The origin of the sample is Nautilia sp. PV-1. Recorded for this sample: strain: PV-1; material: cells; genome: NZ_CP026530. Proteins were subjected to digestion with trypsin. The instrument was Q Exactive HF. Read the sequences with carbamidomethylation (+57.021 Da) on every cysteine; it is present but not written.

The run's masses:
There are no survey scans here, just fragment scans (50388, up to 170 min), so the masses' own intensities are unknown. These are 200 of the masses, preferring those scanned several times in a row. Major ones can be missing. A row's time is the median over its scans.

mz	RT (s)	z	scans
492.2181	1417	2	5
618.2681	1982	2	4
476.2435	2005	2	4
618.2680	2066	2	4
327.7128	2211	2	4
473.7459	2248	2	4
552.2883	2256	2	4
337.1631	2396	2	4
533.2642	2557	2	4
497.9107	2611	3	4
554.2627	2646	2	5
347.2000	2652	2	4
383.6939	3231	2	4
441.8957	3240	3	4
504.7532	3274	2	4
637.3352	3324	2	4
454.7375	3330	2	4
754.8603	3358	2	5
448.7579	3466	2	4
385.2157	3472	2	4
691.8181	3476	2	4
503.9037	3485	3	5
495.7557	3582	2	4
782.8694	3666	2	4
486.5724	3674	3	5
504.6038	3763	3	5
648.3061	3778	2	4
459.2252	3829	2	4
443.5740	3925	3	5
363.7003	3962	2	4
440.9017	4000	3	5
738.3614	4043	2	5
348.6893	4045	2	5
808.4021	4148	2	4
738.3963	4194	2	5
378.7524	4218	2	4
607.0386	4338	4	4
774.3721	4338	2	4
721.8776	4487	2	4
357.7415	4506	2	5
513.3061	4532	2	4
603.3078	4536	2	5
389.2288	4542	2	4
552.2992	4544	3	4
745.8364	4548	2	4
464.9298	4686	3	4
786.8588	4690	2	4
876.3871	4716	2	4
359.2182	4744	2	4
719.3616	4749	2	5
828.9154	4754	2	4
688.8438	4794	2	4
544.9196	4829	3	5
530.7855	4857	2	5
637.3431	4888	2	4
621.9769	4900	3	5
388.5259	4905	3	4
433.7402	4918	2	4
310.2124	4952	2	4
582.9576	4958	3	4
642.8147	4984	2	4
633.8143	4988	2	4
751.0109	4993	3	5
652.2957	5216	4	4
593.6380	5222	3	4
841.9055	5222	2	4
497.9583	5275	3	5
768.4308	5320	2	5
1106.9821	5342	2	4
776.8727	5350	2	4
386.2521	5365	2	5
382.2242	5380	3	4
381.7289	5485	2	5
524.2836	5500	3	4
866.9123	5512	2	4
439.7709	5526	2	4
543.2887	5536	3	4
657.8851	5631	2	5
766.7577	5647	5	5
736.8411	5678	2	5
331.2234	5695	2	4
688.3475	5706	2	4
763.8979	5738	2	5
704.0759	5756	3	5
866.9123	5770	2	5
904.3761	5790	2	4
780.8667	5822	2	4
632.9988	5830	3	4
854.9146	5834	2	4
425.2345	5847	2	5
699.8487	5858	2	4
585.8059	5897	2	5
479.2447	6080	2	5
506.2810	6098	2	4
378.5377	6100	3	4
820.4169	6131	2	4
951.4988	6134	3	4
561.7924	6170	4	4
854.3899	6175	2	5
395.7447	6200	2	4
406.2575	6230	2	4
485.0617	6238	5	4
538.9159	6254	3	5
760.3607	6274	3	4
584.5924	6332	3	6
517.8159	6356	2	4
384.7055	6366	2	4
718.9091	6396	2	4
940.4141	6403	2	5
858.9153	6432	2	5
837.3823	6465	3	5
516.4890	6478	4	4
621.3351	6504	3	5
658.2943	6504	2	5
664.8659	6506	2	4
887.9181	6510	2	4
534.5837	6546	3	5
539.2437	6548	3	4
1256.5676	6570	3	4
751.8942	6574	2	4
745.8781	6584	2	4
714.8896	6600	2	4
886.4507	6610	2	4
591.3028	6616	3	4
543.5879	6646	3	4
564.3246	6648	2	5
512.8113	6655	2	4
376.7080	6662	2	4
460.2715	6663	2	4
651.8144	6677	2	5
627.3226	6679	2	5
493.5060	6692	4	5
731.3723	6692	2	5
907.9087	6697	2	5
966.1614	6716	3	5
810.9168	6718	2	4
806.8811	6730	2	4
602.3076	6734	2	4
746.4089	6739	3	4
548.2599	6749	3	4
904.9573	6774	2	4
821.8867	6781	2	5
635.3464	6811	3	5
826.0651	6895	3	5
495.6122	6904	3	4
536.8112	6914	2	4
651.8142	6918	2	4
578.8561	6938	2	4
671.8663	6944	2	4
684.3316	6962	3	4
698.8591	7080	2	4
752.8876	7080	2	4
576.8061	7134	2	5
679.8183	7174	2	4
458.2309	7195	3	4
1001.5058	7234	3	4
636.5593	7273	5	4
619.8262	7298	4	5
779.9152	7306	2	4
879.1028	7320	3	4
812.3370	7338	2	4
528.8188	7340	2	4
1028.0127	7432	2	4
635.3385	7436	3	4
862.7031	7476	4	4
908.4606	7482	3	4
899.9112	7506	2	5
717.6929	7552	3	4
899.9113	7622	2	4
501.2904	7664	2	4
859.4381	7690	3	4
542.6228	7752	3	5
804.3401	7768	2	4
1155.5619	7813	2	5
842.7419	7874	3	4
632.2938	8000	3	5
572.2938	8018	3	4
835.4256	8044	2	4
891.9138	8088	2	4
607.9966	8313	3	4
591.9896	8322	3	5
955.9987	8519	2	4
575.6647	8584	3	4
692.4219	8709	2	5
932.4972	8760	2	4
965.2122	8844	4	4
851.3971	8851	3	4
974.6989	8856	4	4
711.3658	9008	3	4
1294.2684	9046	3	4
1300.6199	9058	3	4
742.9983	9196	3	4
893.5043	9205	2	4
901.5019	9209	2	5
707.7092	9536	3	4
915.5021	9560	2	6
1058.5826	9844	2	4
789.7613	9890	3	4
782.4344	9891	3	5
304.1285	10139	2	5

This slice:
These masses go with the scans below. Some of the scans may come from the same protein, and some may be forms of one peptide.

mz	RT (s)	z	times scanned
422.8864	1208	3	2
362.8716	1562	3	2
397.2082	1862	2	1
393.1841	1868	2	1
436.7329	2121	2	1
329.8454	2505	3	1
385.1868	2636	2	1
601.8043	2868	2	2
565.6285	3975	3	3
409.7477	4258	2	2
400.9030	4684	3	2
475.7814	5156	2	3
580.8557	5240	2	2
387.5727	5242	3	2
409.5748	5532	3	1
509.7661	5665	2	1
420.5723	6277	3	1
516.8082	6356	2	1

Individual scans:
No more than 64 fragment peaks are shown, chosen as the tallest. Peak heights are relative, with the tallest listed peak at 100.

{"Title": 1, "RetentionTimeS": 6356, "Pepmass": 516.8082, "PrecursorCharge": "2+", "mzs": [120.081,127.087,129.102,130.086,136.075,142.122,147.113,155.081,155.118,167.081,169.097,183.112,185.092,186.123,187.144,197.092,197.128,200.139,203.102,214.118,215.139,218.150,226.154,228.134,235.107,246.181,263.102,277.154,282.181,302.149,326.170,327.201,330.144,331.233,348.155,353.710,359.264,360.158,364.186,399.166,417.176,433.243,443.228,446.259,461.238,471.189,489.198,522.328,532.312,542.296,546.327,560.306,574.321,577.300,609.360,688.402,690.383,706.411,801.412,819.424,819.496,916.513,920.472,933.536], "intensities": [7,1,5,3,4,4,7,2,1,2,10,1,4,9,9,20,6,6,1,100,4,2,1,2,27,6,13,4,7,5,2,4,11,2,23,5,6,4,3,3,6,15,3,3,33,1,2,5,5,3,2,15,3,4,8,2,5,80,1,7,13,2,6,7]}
Best candidate: VNIPSYLVK 0.99
Labelled peaks: {"129.102": "y1-18", "130.086": "y1-17", "136.075": "imm(Y)", "147.113": "y1", "167.081": "int(PS-18)", "185.092": "int(PS)", "186.123": "a2", "197.092": "b2-17", "200.139": "int(NI-28)", "214.118": "b2", "228.134": "int(NI)", "246.181": "y2", "277.154": "int(YL)", "327.201": "b3", "330.144": "int(PSY-18)", "348.155": "int(PSY)", "353.710": "y6(2+)", "359.264": "y3", "364.186": "int(SYL)", "461.238": "int(IPSY)", "522.328": "y4", "560.306": "int(PSYLV)", "609.360": "y5", "688.402": "y6-18", "706.411": "y6", "819.496": "y7", "916.513": "y8-17", "933.536": "y8"}

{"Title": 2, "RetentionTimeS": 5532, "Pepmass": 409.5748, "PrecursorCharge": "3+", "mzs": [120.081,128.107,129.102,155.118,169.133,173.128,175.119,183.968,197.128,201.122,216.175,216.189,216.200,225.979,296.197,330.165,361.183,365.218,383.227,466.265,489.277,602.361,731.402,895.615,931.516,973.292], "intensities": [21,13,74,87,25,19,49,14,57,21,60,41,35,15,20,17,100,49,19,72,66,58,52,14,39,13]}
Best candidate: [Delta:H(2)C(2)]-LGVSLELKGER 0.90
Labelled peaks: {"169.133": "a2", "173.128": "int(SL-28)", "175.119": "y1", "197.128": "b2", "201.122": "int(SL)", "296.197": "b3", "330.165": "int(SLE)", "361.183": "y3", "365.218": "b4-18", "383.227": "b4", "466.265": "y8(2+)", "489.277": "y4", "602.361": "y5", "731.402": "y6", "931.516": "y8"}

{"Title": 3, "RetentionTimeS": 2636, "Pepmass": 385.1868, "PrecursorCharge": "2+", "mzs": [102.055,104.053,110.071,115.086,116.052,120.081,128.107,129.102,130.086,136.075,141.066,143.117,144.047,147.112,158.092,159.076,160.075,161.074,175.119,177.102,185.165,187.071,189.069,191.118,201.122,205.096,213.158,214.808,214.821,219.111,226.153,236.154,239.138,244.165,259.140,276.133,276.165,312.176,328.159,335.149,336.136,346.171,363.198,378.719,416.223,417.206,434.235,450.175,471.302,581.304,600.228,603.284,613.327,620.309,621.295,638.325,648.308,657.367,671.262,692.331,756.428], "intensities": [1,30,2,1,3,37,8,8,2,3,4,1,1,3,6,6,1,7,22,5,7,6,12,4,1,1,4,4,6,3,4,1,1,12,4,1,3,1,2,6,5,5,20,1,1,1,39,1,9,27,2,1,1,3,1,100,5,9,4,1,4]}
Best candidate: MGFASTR 0.99
Labelled peaks: {"104.053": "imm(M)", "120.081": "imm(F)", "141.066": "int(AS-18)", "158.092": "y1-17", "159.076": "int(AS)", "161.074": "a2", "175.119": "y1", "177.102": "int(GF-28)", "189.069": "b2", "191.118": "int(FA-28)", "205.096": "int(GF)", "219.111": "int(FA)", "259.140": "y2-17", "276.133": "int(GFA)", "276.165": "y2", "336.136": "b3", "346.171": "y3-17", "363.198": "y3", "416.223": "y4-18", "417.206": "y4-17", "434.235": "y4", "581.304": "y5", "620.309": "y6-18", "621.295": "y6-17", "638.325": "y6"}

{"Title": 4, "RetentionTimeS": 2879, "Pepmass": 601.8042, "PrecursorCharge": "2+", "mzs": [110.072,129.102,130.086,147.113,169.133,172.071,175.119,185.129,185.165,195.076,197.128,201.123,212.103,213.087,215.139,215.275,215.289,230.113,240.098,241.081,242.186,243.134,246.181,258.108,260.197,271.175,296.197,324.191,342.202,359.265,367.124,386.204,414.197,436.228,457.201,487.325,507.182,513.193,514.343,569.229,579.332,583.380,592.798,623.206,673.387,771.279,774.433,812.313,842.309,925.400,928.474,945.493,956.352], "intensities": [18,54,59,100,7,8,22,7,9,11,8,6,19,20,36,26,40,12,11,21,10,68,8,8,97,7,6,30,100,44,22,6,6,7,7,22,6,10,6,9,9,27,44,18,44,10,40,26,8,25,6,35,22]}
Best candidate: QEGNTGENLIK 0.98
Labelled peaks: {"129.102": "y1-18", "130.086": "y1-17", "147.113": "y1", "172.071": "int(GN)", "230.113": "a2", "240.098": "b2-18", "241.081": "b2-17", "242.186": "y2-18", "258.108": "b2", "260.197": "y2", "414.197": "int(GENL)", "436.228": "y8-17(2+)", "487.325": "y4", "513.193": "b5-17", "569.229": "b6-18", "592.798": "prec-18(2+)", "673.387": "y6", "774.433": "y7", "812.313": "b8-18", "925.400": "b9-18", "928.474": "y9-17", "945.493": "y9"}

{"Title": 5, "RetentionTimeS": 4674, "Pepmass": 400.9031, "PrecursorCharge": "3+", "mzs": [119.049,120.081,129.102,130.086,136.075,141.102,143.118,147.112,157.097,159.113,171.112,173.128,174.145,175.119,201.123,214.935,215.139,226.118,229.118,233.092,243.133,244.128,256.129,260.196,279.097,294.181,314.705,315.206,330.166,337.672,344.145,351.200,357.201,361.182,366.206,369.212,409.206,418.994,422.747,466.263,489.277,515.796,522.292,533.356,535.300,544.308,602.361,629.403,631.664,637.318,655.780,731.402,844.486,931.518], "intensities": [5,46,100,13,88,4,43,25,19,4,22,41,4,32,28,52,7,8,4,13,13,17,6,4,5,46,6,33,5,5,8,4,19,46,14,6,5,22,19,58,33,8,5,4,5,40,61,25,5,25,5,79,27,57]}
Compared with scan 2, this peptide measures about 26.02 Da lighter. Recurring here: that scan's y1, y3, y4, y5, y6, y8 and y8(2+). Shifted by that mass: scan 2's b2 to 171.112.
Best candidate: LGVSLELKGER 0.99
Labelled peaks: {"129.102": "int(GV-28)", "143.118": "a2", "157.097": "int(GV)", "171.112": "b2", "173.128": "int(SL-28)", "175.119": "y1", "201.123": "int(SL)", "215.139": "int(LE-28)", "226.118": "int(GVS-18)", "243.133": "int(LE)", "244.128": "int(GVS)", "330.166": "int(SLE)", "357.201": "y6-18(2+)", "361.182": "y3", "366.206": "y6(2+)", "422.747": "y7(2+)", "466.263": "y8(2+)", "489.277": "y4", "515.796": "y9(2+)", "535.300": "y10-18(2+)", "544.308": "y10(2+)", "602.361": "y5", "731.402": "y6", "844.486": "y7", "931.518": "y8"}

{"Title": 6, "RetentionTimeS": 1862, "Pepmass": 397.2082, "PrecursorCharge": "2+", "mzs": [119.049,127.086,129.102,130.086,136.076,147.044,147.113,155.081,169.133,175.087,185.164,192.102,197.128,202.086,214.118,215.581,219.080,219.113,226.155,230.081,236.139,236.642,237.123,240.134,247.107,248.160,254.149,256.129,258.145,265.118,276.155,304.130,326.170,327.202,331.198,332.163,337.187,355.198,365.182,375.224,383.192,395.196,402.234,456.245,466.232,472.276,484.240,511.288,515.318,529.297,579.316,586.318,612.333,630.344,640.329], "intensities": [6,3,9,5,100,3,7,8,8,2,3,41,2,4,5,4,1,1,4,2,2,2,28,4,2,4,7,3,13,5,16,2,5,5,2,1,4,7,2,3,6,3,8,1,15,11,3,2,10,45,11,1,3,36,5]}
Best candidate: YTGPVEK 0.99
Labelled peaks: {"127.086": "int(GP-28)", "129.102": "y1-18", "130.086": "y1-17", "136.076": "imm(Y)", "147.113": "y1", "155.081": "int(GP)", "169.133": "int(PV-28)", "197.128": "int(PV)", "236.642": "y4(2+)", "237.123": "a2", "247.107": "b2-18", "254.149": "int(GPV)", "256.129": "int(TGP)", "258.145": "y2-18", "265.118": "b2", "276.155": "y2", "304.130": "b3-18", "326.170": "int(PVE)", "355.198": "int(TGPV)", "375.224": "y3", "383.192": "int(GPVE)", "472.276": "y4", "511.288": "y5-18", "529.297": "y5", "612.333": "y6-18", "630.344": "y6"}

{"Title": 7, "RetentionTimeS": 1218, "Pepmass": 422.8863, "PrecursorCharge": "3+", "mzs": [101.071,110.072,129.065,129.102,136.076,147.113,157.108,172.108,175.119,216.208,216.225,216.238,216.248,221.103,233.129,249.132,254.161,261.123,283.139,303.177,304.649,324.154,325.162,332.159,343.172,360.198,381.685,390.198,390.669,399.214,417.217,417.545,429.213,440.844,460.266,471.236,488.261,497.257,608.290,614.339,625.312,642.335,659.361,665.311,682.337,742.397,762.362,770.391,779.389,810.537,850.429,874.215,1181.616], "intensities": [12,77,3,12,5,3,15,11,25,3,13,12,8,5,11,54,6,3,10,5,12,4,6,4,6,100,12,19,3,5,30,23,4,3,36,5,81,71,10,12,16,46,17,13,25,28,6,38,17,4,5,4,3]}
Best candidate: RPYAPGQHGQR 0.99
Labelled peaks: {"101.071": "imm(Q)", "110.072": "imm(H)", "136.076": "imm(Y)", "157.108": "y1-18", "175.119": "y1", "233.129": "int(PY-28)", "249.132": "y4(2+)", "254.161": "b2", "261.123": "int(PY)", "283.139": "int(PGQ)", "303.177": "y2", "304.649": "y5-17(2+)", "332.159": "int(PYA)", "343.172": "y3-17", "360.198": "y3", "381.685": "y7-17(2+)", "390.198": "y7(2+)", "399.214": "b3-18", "429.213": "int(PYAP)", "460.266": "a4", "471.236": "b4-17", "488.261": "b4", "497.257": "y4", "608.290": "y5-17", "614.339": "a6", "625.312": "y5", "642.335": "b6", "665.311": "y6-17", "682.337": "y6", "742.397": "a7", "762.362": "y7-17", "770.391": "b7", "779.389": "y7", "850.429": "y8"}

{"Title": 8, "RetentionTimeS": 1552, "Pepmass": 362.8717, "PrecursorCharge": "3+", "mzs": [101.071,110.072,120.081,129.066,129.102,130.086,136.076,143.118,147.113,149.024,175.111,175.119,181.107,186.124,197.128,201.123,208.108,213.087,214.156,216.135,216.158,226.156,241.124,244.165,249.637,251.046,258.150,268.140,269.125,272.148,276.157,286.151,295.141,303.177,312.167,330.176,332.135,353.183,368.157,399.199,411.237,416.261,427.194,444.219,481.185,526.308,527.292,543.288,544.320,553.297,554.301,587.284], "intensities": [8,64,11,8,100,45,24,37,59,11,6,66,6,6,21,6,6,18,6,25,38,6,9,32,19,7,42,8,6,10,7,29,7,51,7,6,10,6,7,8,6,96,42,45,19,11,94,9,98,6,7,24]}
Best candidate: SKNNVQIQR 0.99
Labelled peaks: {"101.071": "imm(Q)", "175.119": "y1", "216.135": "b2", "272.148": "b5(2+)", "286.151": "y2-17", "303.177": "y2", "312.167": "b3-18", "330.176": "b3", "416.261": "y3", "427.194": "b4-17", "444.219": "b4", "526.308": "y4-18", "527.292": "y4-17", "543.288": "b5", "544.320": "y4"}

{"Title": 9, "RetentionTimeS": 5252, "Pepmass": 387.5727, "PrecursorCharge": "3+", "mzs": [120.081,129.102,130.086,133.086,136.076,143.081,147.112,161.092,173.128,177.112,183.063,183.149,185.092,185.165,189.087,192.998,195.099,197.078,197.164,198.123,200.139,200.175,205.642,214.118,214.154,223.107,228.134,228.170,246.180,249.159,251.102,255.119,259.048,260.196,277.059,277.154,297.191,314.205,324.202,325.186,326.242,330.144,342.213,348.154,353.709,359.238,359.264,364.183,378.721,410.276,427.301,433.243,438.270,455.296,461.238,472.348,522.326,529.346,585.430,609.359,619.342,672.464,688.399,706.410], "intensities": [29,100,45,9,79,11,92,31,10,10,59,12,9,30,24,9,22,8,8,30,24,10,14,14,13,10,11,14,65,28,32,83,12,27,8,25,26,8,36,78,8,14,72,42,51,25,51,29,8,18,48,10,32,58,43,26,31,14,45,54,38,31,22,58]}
Against scan 1, the neutral mass is about 128.09 Da heavier. Recurring here: scan 1's y1, y2, y3, y4, y5, y6 and y6(2+). Shifted by that mass: scan 1's b2 to 342.213 (b3 here), b3 to 455.296 (b4 here).
Best candidate: KVNIPSYLVK 0.99
Labelled peaks: {"129.102": "y1-18", "130.086": "y1-17", "136.076": "imm(Y)", "147.112": "y1", "185.092": "int(PS)", "200.139": "int(NI-28)", "200.175": "a2", "214.118": "int(VN)", "223.107": "int(SY-28)", "228.134": "int(NI)", "228.170": "b2", "246.180": "y2", "249.159": "int(YL-28)", "251.102": "int(SY)", "277.154": "int(YL)", "324.202": "b3-18", "325.186": "b3-17", "330.144": "int(PSY-18)", "342.213": "b3", "348.154": "int(PSY)", "353.709": "y6(2+)", "359.264": "y3", "364.183": "int(SYL)", "427.301": "a4", "438.270": "b4-17", "455.296": "b4", "461.238": "int(IPSY)", "522.326": "y4", "609.359": "y5", "688.399": "y6-18", "706.410": "y6"}

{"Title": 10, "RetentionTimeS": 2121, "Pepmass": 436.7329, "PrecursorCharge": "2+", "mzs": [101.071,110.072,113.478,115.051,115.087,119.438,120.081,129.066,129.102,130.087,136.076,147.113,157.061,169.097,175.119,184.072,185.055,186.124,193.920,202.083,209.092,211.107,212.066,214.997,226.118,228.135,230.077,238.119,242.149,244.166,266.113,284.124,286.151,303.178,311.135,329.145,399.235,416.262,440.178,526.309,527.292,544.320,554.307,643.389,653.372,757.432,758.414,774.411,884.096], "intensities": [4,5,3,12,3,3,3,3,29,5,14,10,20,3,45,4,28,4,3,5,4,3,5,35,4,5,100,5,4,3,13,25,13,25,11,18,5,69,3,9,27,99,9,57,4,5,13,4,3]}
Compared with scan 8, this peptide measures about 214.14 Da lighter. The peaks in common include scan 8's y1, y2, y3 and y4. Moved by the same mass: that scan's b4 to 230.077 (b2 here), b5 to 329.145 (b3 here).
Best candidate: NN[Deamidated]VQIQR 0.70 or N[Deamidated]NVQIQR 0.30
These differ only in where the modification sits.
Labelled peaks, taking the likeliest candidate: {"101.071": "imm(Q)", "175.119": "y1", "202.083": "a2", "212.066": "b2-18", "228.135": "int(VQ)", "230.077": "b2", "242.149": "int(QI)", "286.151": "y2-17", "303.178": "y2", "311.135": "b3-18", "329.145": "b3", "399.235": "y3-17", "416.262": "y3", "440.178": "b4-17", "526.309": "y4-18", "527.292": "y4-17", "544.320": "y4", "643.389": "y5", "758.414": "y6"}

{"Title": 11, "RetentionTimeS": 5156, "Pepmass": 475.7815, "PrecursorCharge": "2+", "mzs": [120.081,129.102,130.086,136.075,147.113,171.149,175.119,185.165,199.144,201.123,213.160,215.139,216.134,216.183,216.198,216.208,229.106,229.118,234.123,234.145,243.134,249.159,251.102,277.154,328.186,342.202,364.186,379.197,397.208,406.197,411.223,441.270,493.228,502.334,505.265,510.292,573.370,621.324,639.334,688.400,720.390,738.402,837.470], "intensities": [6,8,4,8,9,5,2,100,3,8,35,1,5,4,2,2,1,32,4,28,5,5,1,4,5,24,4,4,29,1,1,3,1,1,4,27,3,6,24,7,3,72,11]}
Best candidate: LVVELYSK 0.99
Labelled peaks: {"129.102": "y1-18", "130.086": "y1-17", "136.075": "imm(Y)", "147.113": "y1", "171.149": "int(VV-28)", "185.165": "a2", "199.144": "int(VV)", "201.123": "int(VE-28)", "213.160": "b2", "215.139": "int(EL-28)", "216.134": "y2-18", "229.118": "int(VE)", "234.145": "y2", "243.134": "int(EL)", "249.159": "int(LY-28)", "251.102": "int(YS)", "277.154": "int(LY)", "328.186": "int(VVE)", "342.202": "int(VEL)", "364.186": "int(LYS)", "379.197": "y3-18", "397.208": "y3", "406.197": "int(ELY)", "441.270": "b4", "493.228": "int(ELYS)", "505.265": "int(VELY)", "510.292": "y4", "621.324": "y5-18", "639.334": "y5", "720.390": "y6-18", "738.402": "y6", "837.470": "y7"}

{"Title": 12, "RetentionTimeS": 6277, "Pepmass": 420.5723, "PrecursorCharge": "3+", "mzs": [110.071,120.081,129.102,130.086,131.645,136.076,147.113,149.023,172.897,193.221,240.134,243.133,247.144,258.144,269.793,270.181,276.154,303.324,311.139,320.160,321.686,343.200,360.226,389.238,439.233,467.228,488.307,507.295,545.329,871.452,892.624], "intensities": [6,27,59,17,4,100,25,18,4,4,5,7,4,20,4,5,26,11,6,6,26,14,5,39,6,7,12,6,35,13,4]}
Best candidate: IKFYYGVLEK 0.98
Labelled peaks: {"120.081": "imm(F)", "129.102": "y1-18", "130.086": "y1-17", "136.076": "imm(Y)", "147.113": "y1", "243.133": "int(LE)", "258.144": "y2-18", "270.181": "int(GVL)", "276.154": "y2", "311.139": "int(FY)", "320.160": "int(YGV)", "389.238": "y3", "439.233": "int(KFY)", "488.307": "y4", "545.329": "y5", "871.452": "y7"}

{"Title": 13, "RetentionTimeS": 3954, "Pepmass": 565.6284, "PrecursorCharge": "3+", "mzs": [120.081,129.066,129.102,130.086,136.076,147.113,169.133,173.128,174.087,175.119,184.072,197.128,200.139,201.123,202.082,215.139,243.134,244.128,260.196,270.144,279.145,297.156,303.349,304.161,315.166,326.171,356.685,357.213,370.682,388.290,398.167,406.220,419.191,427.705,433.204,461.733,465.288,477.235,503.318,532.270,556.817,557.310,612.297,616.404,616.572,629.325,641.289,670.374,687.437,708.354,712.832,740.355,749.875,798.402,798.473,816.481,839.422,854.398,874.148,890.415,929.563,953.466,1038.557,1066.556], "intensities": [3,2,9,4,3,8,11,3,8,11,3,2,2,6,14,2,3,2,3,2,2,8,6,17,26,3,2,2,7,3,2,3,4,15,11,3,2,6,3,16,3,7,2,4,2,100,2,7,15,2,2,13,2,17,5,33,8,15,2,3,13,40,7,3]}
Best candidate: VPEREEVNIPVEER 0.99
Labelled peaks: {"169.133": "a2", "175.119": "y1", "197.128": "b2", "297.156": "b5-18(2+)", "304.161": "y2", "315.166": "y5(2+)", "326.171": "b3", "370.682": "b6(2+)", "433.204": "y3", "477.235": "b8(2+)", "532.270": "y4", "612.297": "y5-17", "629.325": "y5", "641.289": "int(PEREE)", "740.355": "b6", "749.875": "y12(2+)", "798.402": "y13(2+)", "839.422": "b7", "953.466": "b8", "1038.557": "a9", "1066.556": "b9"}

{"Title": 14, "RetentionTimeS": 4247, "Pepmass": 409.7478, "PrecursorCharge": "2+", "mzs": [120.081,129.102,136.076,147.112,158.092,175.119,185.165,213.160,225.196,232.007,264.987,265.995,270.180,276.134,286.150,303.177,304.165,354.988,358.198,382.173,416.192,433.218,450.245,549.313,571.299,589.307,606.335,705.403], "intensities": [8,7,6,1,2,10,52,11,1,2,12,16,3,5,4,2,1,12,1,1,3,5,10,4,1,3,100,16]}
Best candidate: LVGVFQR 0.99
Labelled peaks: {"120.081": "imm(F)", "158.092": "y1-17", "175.119": "y1", "185.165": "a2", "213.160": "b2", "270.180": "b3", "276.134": "int(FQ)", "286.150": "y2-17", "303.177": "y2", "304.165": "int(GVF)", "433.218": "y3-17", "450.245": "y3", "549.313": "y4", "589.307": "y5-17", "606.335": "y5", "705.403": "y6"}

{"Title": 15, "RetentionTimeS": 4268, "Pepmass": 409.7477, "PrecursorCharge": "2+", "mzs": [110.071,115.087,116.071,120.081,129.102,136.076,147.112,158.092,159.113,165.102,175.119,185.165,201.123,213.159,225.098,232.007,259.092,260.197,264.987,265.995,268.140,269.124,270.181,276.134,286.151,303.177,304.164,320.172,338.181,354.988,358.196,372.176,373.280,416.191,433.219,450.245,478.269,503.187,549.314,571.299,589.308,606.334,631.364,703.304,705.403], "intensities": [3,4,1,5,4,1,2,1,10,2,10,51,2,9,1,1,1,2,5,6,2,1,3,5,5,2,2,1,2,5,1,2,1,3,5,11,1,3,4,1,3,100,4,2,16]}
The same precursor as scan 14 and at about the same time. Shared peaks include that scan's b2, b3, y1, y2, y3, y4, y5 and y6.
Best candidate: LVGVFQR 0.99
Labelled peaks: {"120.081": "imm(F)", "158.092": "y1-17", "175.119": "y1", "185.165": "a2", "213.159": "b2", "270.181": "b3", "276.134": "int(FQ)", "286.151": "y2-17", "303.177": "y2", "304.164": "int(GVF)", "433.219": "y3-17", "450.245": "y3", "549.314": "y4", "589.308": "y5-17", "606.334": "y5", "705.403": "y6"}

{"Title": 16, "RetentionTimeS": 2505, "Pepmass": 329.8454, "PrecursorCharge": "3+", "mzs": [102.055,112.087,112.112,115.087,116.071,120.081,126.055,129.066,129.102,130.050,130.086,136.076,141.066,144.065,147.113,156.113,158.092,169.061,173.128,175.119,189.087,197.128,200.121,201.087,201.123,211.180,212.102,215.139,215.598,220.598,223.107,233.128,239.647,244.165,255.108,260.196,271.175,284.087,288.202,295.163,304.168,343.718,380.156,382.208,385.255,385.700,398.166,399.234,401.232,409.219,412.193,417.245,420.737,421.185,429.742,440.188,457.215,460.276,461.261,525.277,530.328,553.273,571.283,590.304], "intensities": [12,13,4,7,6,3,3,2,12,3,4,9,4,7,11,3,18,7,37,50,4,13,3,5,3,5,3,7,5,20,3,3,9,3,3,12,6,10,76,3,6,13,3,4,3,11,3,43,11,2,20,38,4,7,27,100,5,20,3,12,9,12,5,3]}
Best candidate: EGDRIEIR 0.99
Labelled peaks: {"102.055": "a1", "112.087": "imm(R-17)", "158.092": "y1-17", "169.061": "b2-18", "175.119": "y1", "200.121": "y3-18(2+)", "220.598": "b4-18(2+)", "271.175": "y2-17", "284.087": "b3-18", "288.202": "y2", "343.718": "y5(2+)", "399.234": "y3-18", "401.232": "y6(2+)", "417.245": "y3", "420.737": "y7-18(2+)", "429.742": "y7(2+)", "440.188": "b4-18", "530.328": "y4", "553.273": "b5-18", "571.283": "b5"}

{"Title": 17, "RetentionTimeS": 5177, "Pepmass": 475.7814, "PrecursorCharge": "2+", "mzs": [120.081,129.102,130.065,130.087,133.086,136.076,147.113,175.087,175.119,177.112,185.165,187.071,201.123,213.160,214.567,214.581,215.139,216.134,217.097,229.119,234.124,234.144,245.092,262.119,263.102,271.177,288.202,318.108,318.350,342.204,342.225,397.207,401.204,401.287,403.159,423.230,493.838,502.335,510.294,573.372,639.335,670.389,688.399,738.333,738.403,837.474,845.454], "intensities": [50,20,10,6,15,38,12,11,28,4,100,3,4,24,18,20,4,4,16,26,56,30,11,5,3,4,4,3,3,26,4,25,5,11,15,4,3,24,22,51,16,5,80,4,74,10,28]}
Same precursor as scan 11 and at about the same time. The peaks in common include that scan's b2, y1, y2, y3, y4, y5, y6 and y7.
Best candidate: LVVELYSK 0.99
Labelled peaks: {"129.102": "y1-18", "130.087": "y1-17", "136.076": "imm(Y)", "147.113": "y1", "185.165": "a2", "213.160": "b2", "216.134": "y2-18", "234.144": "y2", "342.204": "int(VEL)", "397.207": "y3", "510.294": "y4", "639.335": "y5", "738.403": "y6", "837.474": "y7"}

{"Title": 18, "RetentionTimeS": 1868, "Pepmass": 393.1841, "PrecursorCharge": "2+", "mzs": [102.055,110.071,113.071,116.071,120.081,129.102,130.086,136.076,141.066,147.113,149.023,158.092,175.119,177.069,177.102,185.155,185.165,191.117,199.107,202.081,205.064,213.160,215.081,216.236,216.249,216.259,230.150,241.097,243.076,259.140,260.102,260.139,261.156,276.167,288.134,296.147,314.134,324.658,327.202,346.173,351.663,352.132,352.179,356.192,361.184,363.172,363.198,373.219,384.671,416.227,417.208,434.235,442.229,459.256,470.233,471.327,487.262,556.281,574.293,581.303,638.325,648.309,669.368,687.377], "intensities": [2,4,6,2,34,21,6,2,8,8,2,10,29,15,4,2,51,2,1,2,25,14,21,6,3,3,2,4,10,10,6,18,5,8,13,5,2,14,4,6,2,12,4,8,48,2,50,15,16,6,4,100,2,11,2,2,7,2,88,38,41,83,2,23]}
Compared with scan 3, this peptide measures about 15.99 Da heavier. Recurring here: scan 3's y1, y2, y3, y4, y5 and y6. Moved by the same mass: scan 3's b2 to 205.064, b3 to 352.132.
Best candidate: M[Oxidation]GFASTR 0.99
Labelled peaks: {"120.081": "imm(F)", "141.066": "b2-64", "158.092": "y1-17", "175.119": "y1", "177.069": "a2", "205.064": "b2", "259.140": "y2-17", "276.167": "y2", "288.134": "b3-64", "346.173": "y3-17", "352.132": "b3", "361.184": "prec-64(2+)", "363.198": "y3", "384.671": "prec-17(2+)", "416.227": "y4-18", "417.208": "y4-17", "434.235": "y4", "581.303": "y5", "638.325": "y6"}

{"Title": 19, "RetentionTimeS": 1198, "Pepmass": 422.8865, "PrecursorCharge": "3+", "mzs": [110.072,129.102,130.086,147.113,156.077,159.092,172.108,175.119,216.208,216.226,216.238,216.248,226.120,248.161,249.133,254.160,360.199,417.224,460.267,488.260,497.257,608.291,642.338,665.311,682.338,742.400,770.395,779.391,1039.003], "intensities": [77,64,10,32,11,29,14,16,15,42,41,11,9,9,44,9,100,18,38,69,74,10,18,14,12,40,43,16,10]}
Same precursor as scan 7 and at about the same time. Recurring here: that scan's b6, b7, y1, y3, y4, y4(2+), y6 and y7.
Best candidate: RPYAPGQHGQR 0.99
Labelled peaks: {"110.072": "imm(H)", "175.119": "y1", "226.120": "int(APG)", "249.133": "y4(2+)", "254.160": "b2", "360.199": "y3", "417.224": "b3", "460.267": "a4", "488.260": "b4", "497.257": "y4", "608.291": "y5-17", "642.338": "b6", "665.311": "y6-17", "682.338": "y6", "742.400": "a7", "770.395": "b7", "779.391": "y7"}

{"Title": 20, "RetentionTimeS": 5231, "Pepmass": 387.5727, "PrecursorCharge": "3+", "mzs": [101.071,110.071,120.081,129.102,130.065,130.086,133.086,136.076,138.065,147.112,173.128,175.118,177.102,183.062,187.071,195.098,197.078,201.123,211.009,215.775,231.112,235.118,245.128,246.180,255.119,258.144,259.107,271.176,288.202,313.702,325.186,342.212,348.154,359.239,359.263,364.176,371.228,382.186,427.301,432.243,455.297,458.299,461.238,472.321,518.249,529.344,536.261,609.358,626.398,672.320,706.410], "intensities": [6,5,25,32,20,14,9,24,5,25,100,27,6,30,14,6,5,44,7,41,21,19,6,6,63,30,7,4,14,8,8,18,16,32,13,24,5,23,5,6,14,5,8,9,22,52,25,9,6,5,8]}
Same precursor as scan 9 and at about the same time. Recurring here: scan 9's b3, b4, y1, y2, y3, y5 and y6.
Best candidate: KVNIPSYLVK 0.90
Labelled peaks: {"129.102": "y1-18", "130.086": "y1-17", "136.076": "imm(Y)", "147.112": "y1", "246.180": "y2", "325.186": "b3-17", "342.212": "b3", "359.263": "y3", "427.301": "a4", "455.297": "b4", "609.358": "y5", "706.410": "y6"}

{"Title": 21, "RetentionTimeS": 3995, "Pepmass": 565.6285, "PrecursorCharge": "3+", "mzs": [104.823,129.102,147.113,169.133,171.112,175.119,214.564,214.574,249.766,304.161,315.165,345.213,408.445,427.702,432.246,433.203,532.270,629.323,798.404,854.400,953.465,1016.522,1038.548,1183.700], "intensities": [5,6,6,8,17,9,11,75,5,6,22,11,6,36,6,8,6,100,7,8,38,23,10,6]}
Same precursor as scan 13. Shared peaks include scan 13's b8, y1, y2, y3, y4, y5, y5(2+) and y13(2+).
Best candidate: VPEREEVNIPVEER 0.95
Labelled peaks: {"169.133": "a2", "175.119": "y1", "304.161": "y2", "315.165": "y5(2+)", "433.203": "y3", "532.270": "y4", "629.323": "y5", "798.404": "y13(2+)", "953.465": "b8"}

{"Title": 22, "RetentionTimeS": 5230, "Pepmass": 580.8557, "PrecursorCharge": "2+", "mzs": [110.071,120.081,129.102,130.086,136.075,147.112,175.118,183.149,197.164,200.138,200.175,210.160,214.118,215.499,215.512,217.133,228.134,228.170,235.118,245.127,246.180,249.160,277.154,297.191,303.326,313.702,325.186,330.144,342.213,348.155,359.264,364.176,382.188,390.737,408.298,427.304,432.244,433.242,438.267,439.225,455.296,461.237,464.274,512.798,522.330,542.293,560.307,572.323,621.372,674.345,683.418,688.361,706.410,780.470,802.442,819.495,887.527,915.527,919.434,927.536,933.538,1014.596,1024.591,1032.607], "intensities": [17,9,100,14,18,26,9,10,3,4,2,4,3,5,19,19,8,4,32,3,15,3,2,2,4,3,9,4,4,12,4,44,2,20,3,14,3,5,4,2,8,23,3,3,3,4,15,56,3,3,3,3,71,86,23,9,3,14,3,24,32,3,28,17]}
The same neutral mass as scan 9, in a different charge state and at about the same time. Shared peaks include that scan's b2, b3, b4, y1, y2, y3, y4 and y6.
Best candidate: KVNIPSYLVK 0.99
Labelled peaks: {"129.102": "y1-18", "130.086": "y1-17", "136.075": "imm(Y)", "147.112": "y1", "200.175": "a2", "210.160": "b2-18", "228.170": "b2", "246.180": "y2", "325.186": "b3-17", "330.144": "int(PSY-18)", "342.213": "b3", "348.155": "int(PSY)", "359.264": "y3", "427.304": "a4", "438.267": "b4-17", "455.296": "b4", "461.237": "int(IPSY)", "522.330": "y4", "560.307": "int(PSYLV)", "621.372": "b6-18", "706.410": "y6", "802.442": "b7", "819.495": "y7", "887.527": "a8", "915.527": "b8", "933.538": "y8", "1014.596": "b9", "1032.607": "y9"}

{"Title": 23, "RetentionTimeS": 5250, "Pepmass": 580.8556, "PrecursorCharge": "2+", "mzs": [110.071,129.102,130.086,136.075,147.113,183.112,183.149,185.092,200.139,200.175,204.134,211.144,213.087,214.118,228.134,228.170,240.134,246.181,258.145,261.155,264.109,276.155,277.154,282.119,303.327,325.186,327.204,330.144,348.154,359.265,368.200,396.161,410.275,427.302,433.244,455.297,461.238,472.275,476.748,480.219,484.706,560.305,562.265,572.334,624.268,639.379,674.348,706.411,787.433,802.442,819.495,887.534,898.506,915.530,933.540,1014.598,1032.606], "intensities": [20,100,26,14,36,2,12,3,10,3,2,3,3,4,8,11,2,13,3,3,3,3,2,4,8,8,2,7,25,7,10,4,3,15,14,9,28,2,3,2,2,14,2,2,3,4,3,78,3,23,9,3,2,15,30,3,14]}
Same precursor as scan 22 and at about the same time. The peaks in common include that scan's b9, y1, y2, y3, y6, y7, y8 and y9.
Best candidate: KVNIPSYLVK 0.99
Labelled peaks: {"129.102": "y1-18", "130.086": "y1-17", "136.075": "imm(Y)", "147.113": "y1", "185.092": "int(PS)", "200.139": "int(NI-28)", "200.175": "a2", "211.144": "b2-17", "214.118": "int(VN)", "228.134": "int(NI)", "228.170": "b2", "246.181": "y2", "277.154": "int(YL)", "325.186": "b3-17", "327.204": "int(VNI)", "330.144": "int(PSY-18)", "348.154": "int(PSY)", "359.265": "y3", "427.302": "a4", "455.297": "b4", "461.238": "int(IPSY)", "560.305": "int(PSYLV)", "639.379": "b6", "706.411": "y6", "802.442": "b7", "819.495": "y7", "887.534": "a8", "898.506": "b8-17", "915.530": "b8", "933.540": "y8", "1014.598": "b9", "1032.606": "y9"}

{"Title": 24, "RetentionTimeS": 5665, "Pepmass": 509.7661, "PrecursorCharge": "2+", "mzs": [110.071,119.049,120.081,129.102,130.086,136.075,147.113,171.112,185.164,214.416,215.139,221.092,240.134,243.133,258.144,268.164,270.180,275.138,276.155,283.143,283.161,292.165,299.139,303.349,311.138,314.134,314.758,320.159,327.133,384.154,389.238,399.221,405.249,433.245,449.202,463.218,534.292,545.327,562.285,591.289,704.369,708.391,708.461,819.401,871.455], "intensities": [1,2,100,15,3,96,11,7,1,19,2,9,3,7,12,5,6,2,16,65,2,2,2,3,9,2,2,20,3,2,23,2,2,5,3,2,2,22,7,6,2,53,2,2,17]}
Compared with scan 12, this peptide measures about 241.18 Da lighter. Shared peaks include scan 12's y1, y2, y3, y5 and y7.
Best candidate: FYYGVLEK 0.95
Labelled peaks: {"120.081": "imm(F)", "129.102": "y1-18", "130.086": "y1-17", "136.075": "imm(Y)", "147.113": "y1", "215.139": "int(LE-28)", "221.092": "int(YG)", "243.133": "int(LE)", "258.144": "y2-18", "270.180": "int(GVL)", "276.155": "y2", "283.143": "a2", "299.139": "int(YY-28)", "311.138": "b2", "320.159": "int(YGV)", "327.133": "int(YY)", "384.154": "int(YYG)", "389.238": "y3", "399.221": "int(GVLE)", "433.245": "int(YGVL)", "545.327": "y5", "708.391": "y6", "871.455": "y7"}

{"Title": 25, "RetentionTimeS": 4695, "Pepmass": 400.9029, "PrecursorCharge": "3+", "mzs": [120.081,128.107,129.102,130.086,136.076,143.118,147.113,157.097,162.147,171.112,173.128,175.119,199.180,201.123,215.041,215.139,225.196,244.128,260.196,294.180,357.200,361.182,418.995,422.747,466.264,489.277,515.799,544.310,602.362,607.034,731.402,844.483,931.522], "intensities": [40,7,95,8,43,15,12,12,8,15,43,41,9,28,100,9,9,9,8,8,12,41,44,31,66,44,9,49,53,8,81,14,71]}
Same precursor as scan 5 and at about the same time. Recurring here: scan 5's y5, y6, y7, y7(2+), y8, y8(2+), y9(2+) and y10(2+).
Best candidate: LGVSLELKGER 0.99
Labelled peaks: {"129.102": "int(GV-28)", "143.118": "a2", "157.097": "int(GV)", "171.112": "b2", "173.128": "int(SL-28)", "175.119": "y1", "201.123": "int(SL)", "244.128": "int(GVS)", "357.200": "y6-18(2+)", "361.182": "y3", "422.747": "y7(2+)", "466.264": "y8(2+)", "489.277": "y4", "515.799": "y9(2+)", "544.310": "y10(2+)", "602.362": "y5", "731.402": "y6", "844.483": "y7", "931.522": "y8"}

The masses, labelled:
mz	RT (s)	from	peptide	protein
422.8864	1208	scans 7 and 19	RPYAPGQHGQR	rpsD
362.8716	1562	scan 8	SKNNVQIQR	rpsD
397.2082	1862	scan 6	YTGPVEK	rpsD
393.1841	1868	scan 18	M[Oxidation]GFASTR	rpsD
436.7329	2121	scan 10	NN[Deamidated]VQIQR (site uncertain)	rpsD
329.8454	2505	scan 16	EGDRIEIR	rpsD
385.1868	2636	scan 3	MGFASTR	rpsD
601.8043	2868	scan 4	QEGNTGENLIK	rpsD
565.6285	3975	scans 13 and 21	VPEREEVNIPVEER	rpsD
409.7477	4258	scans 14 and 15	LVGVFQR	rpsD
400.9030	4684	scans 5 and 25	LGVSLELKGER	rpsD
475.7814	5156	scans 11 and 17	LVVELYSK	rpsD
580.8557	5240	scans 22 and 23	KVNIPSYLVK	rpsD
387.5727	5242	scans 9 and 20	KVNIPSYLVK	rpsD
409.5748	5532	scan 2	[Delta:H(2)C(2)]-LGVSLELKGER	rpsD
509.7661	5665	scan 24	FYYGVLEK	rpsD
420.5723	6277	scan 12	IKFYYGVLEK	rpsD
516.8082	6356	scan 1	VNIPSYLVK	rpsD

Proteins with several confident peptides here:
- Scans 1, 2, 3, 4, 5, 6, 7, 8, 9, 10, 11, 12, 13, 14, 15, 16, 17, 18, 19, 20, 21, 22, 23, 24 and 25: 15 peptides of Small ribosomal subunit protein uS4 (rpsD, B9L6T8, Nautilia profundicola). These scans cover residues 4-10, 15-25, 36-46, 63-72, 84-94, 107-113, 131-148, 151-159 and 180-208 of its 208 residues.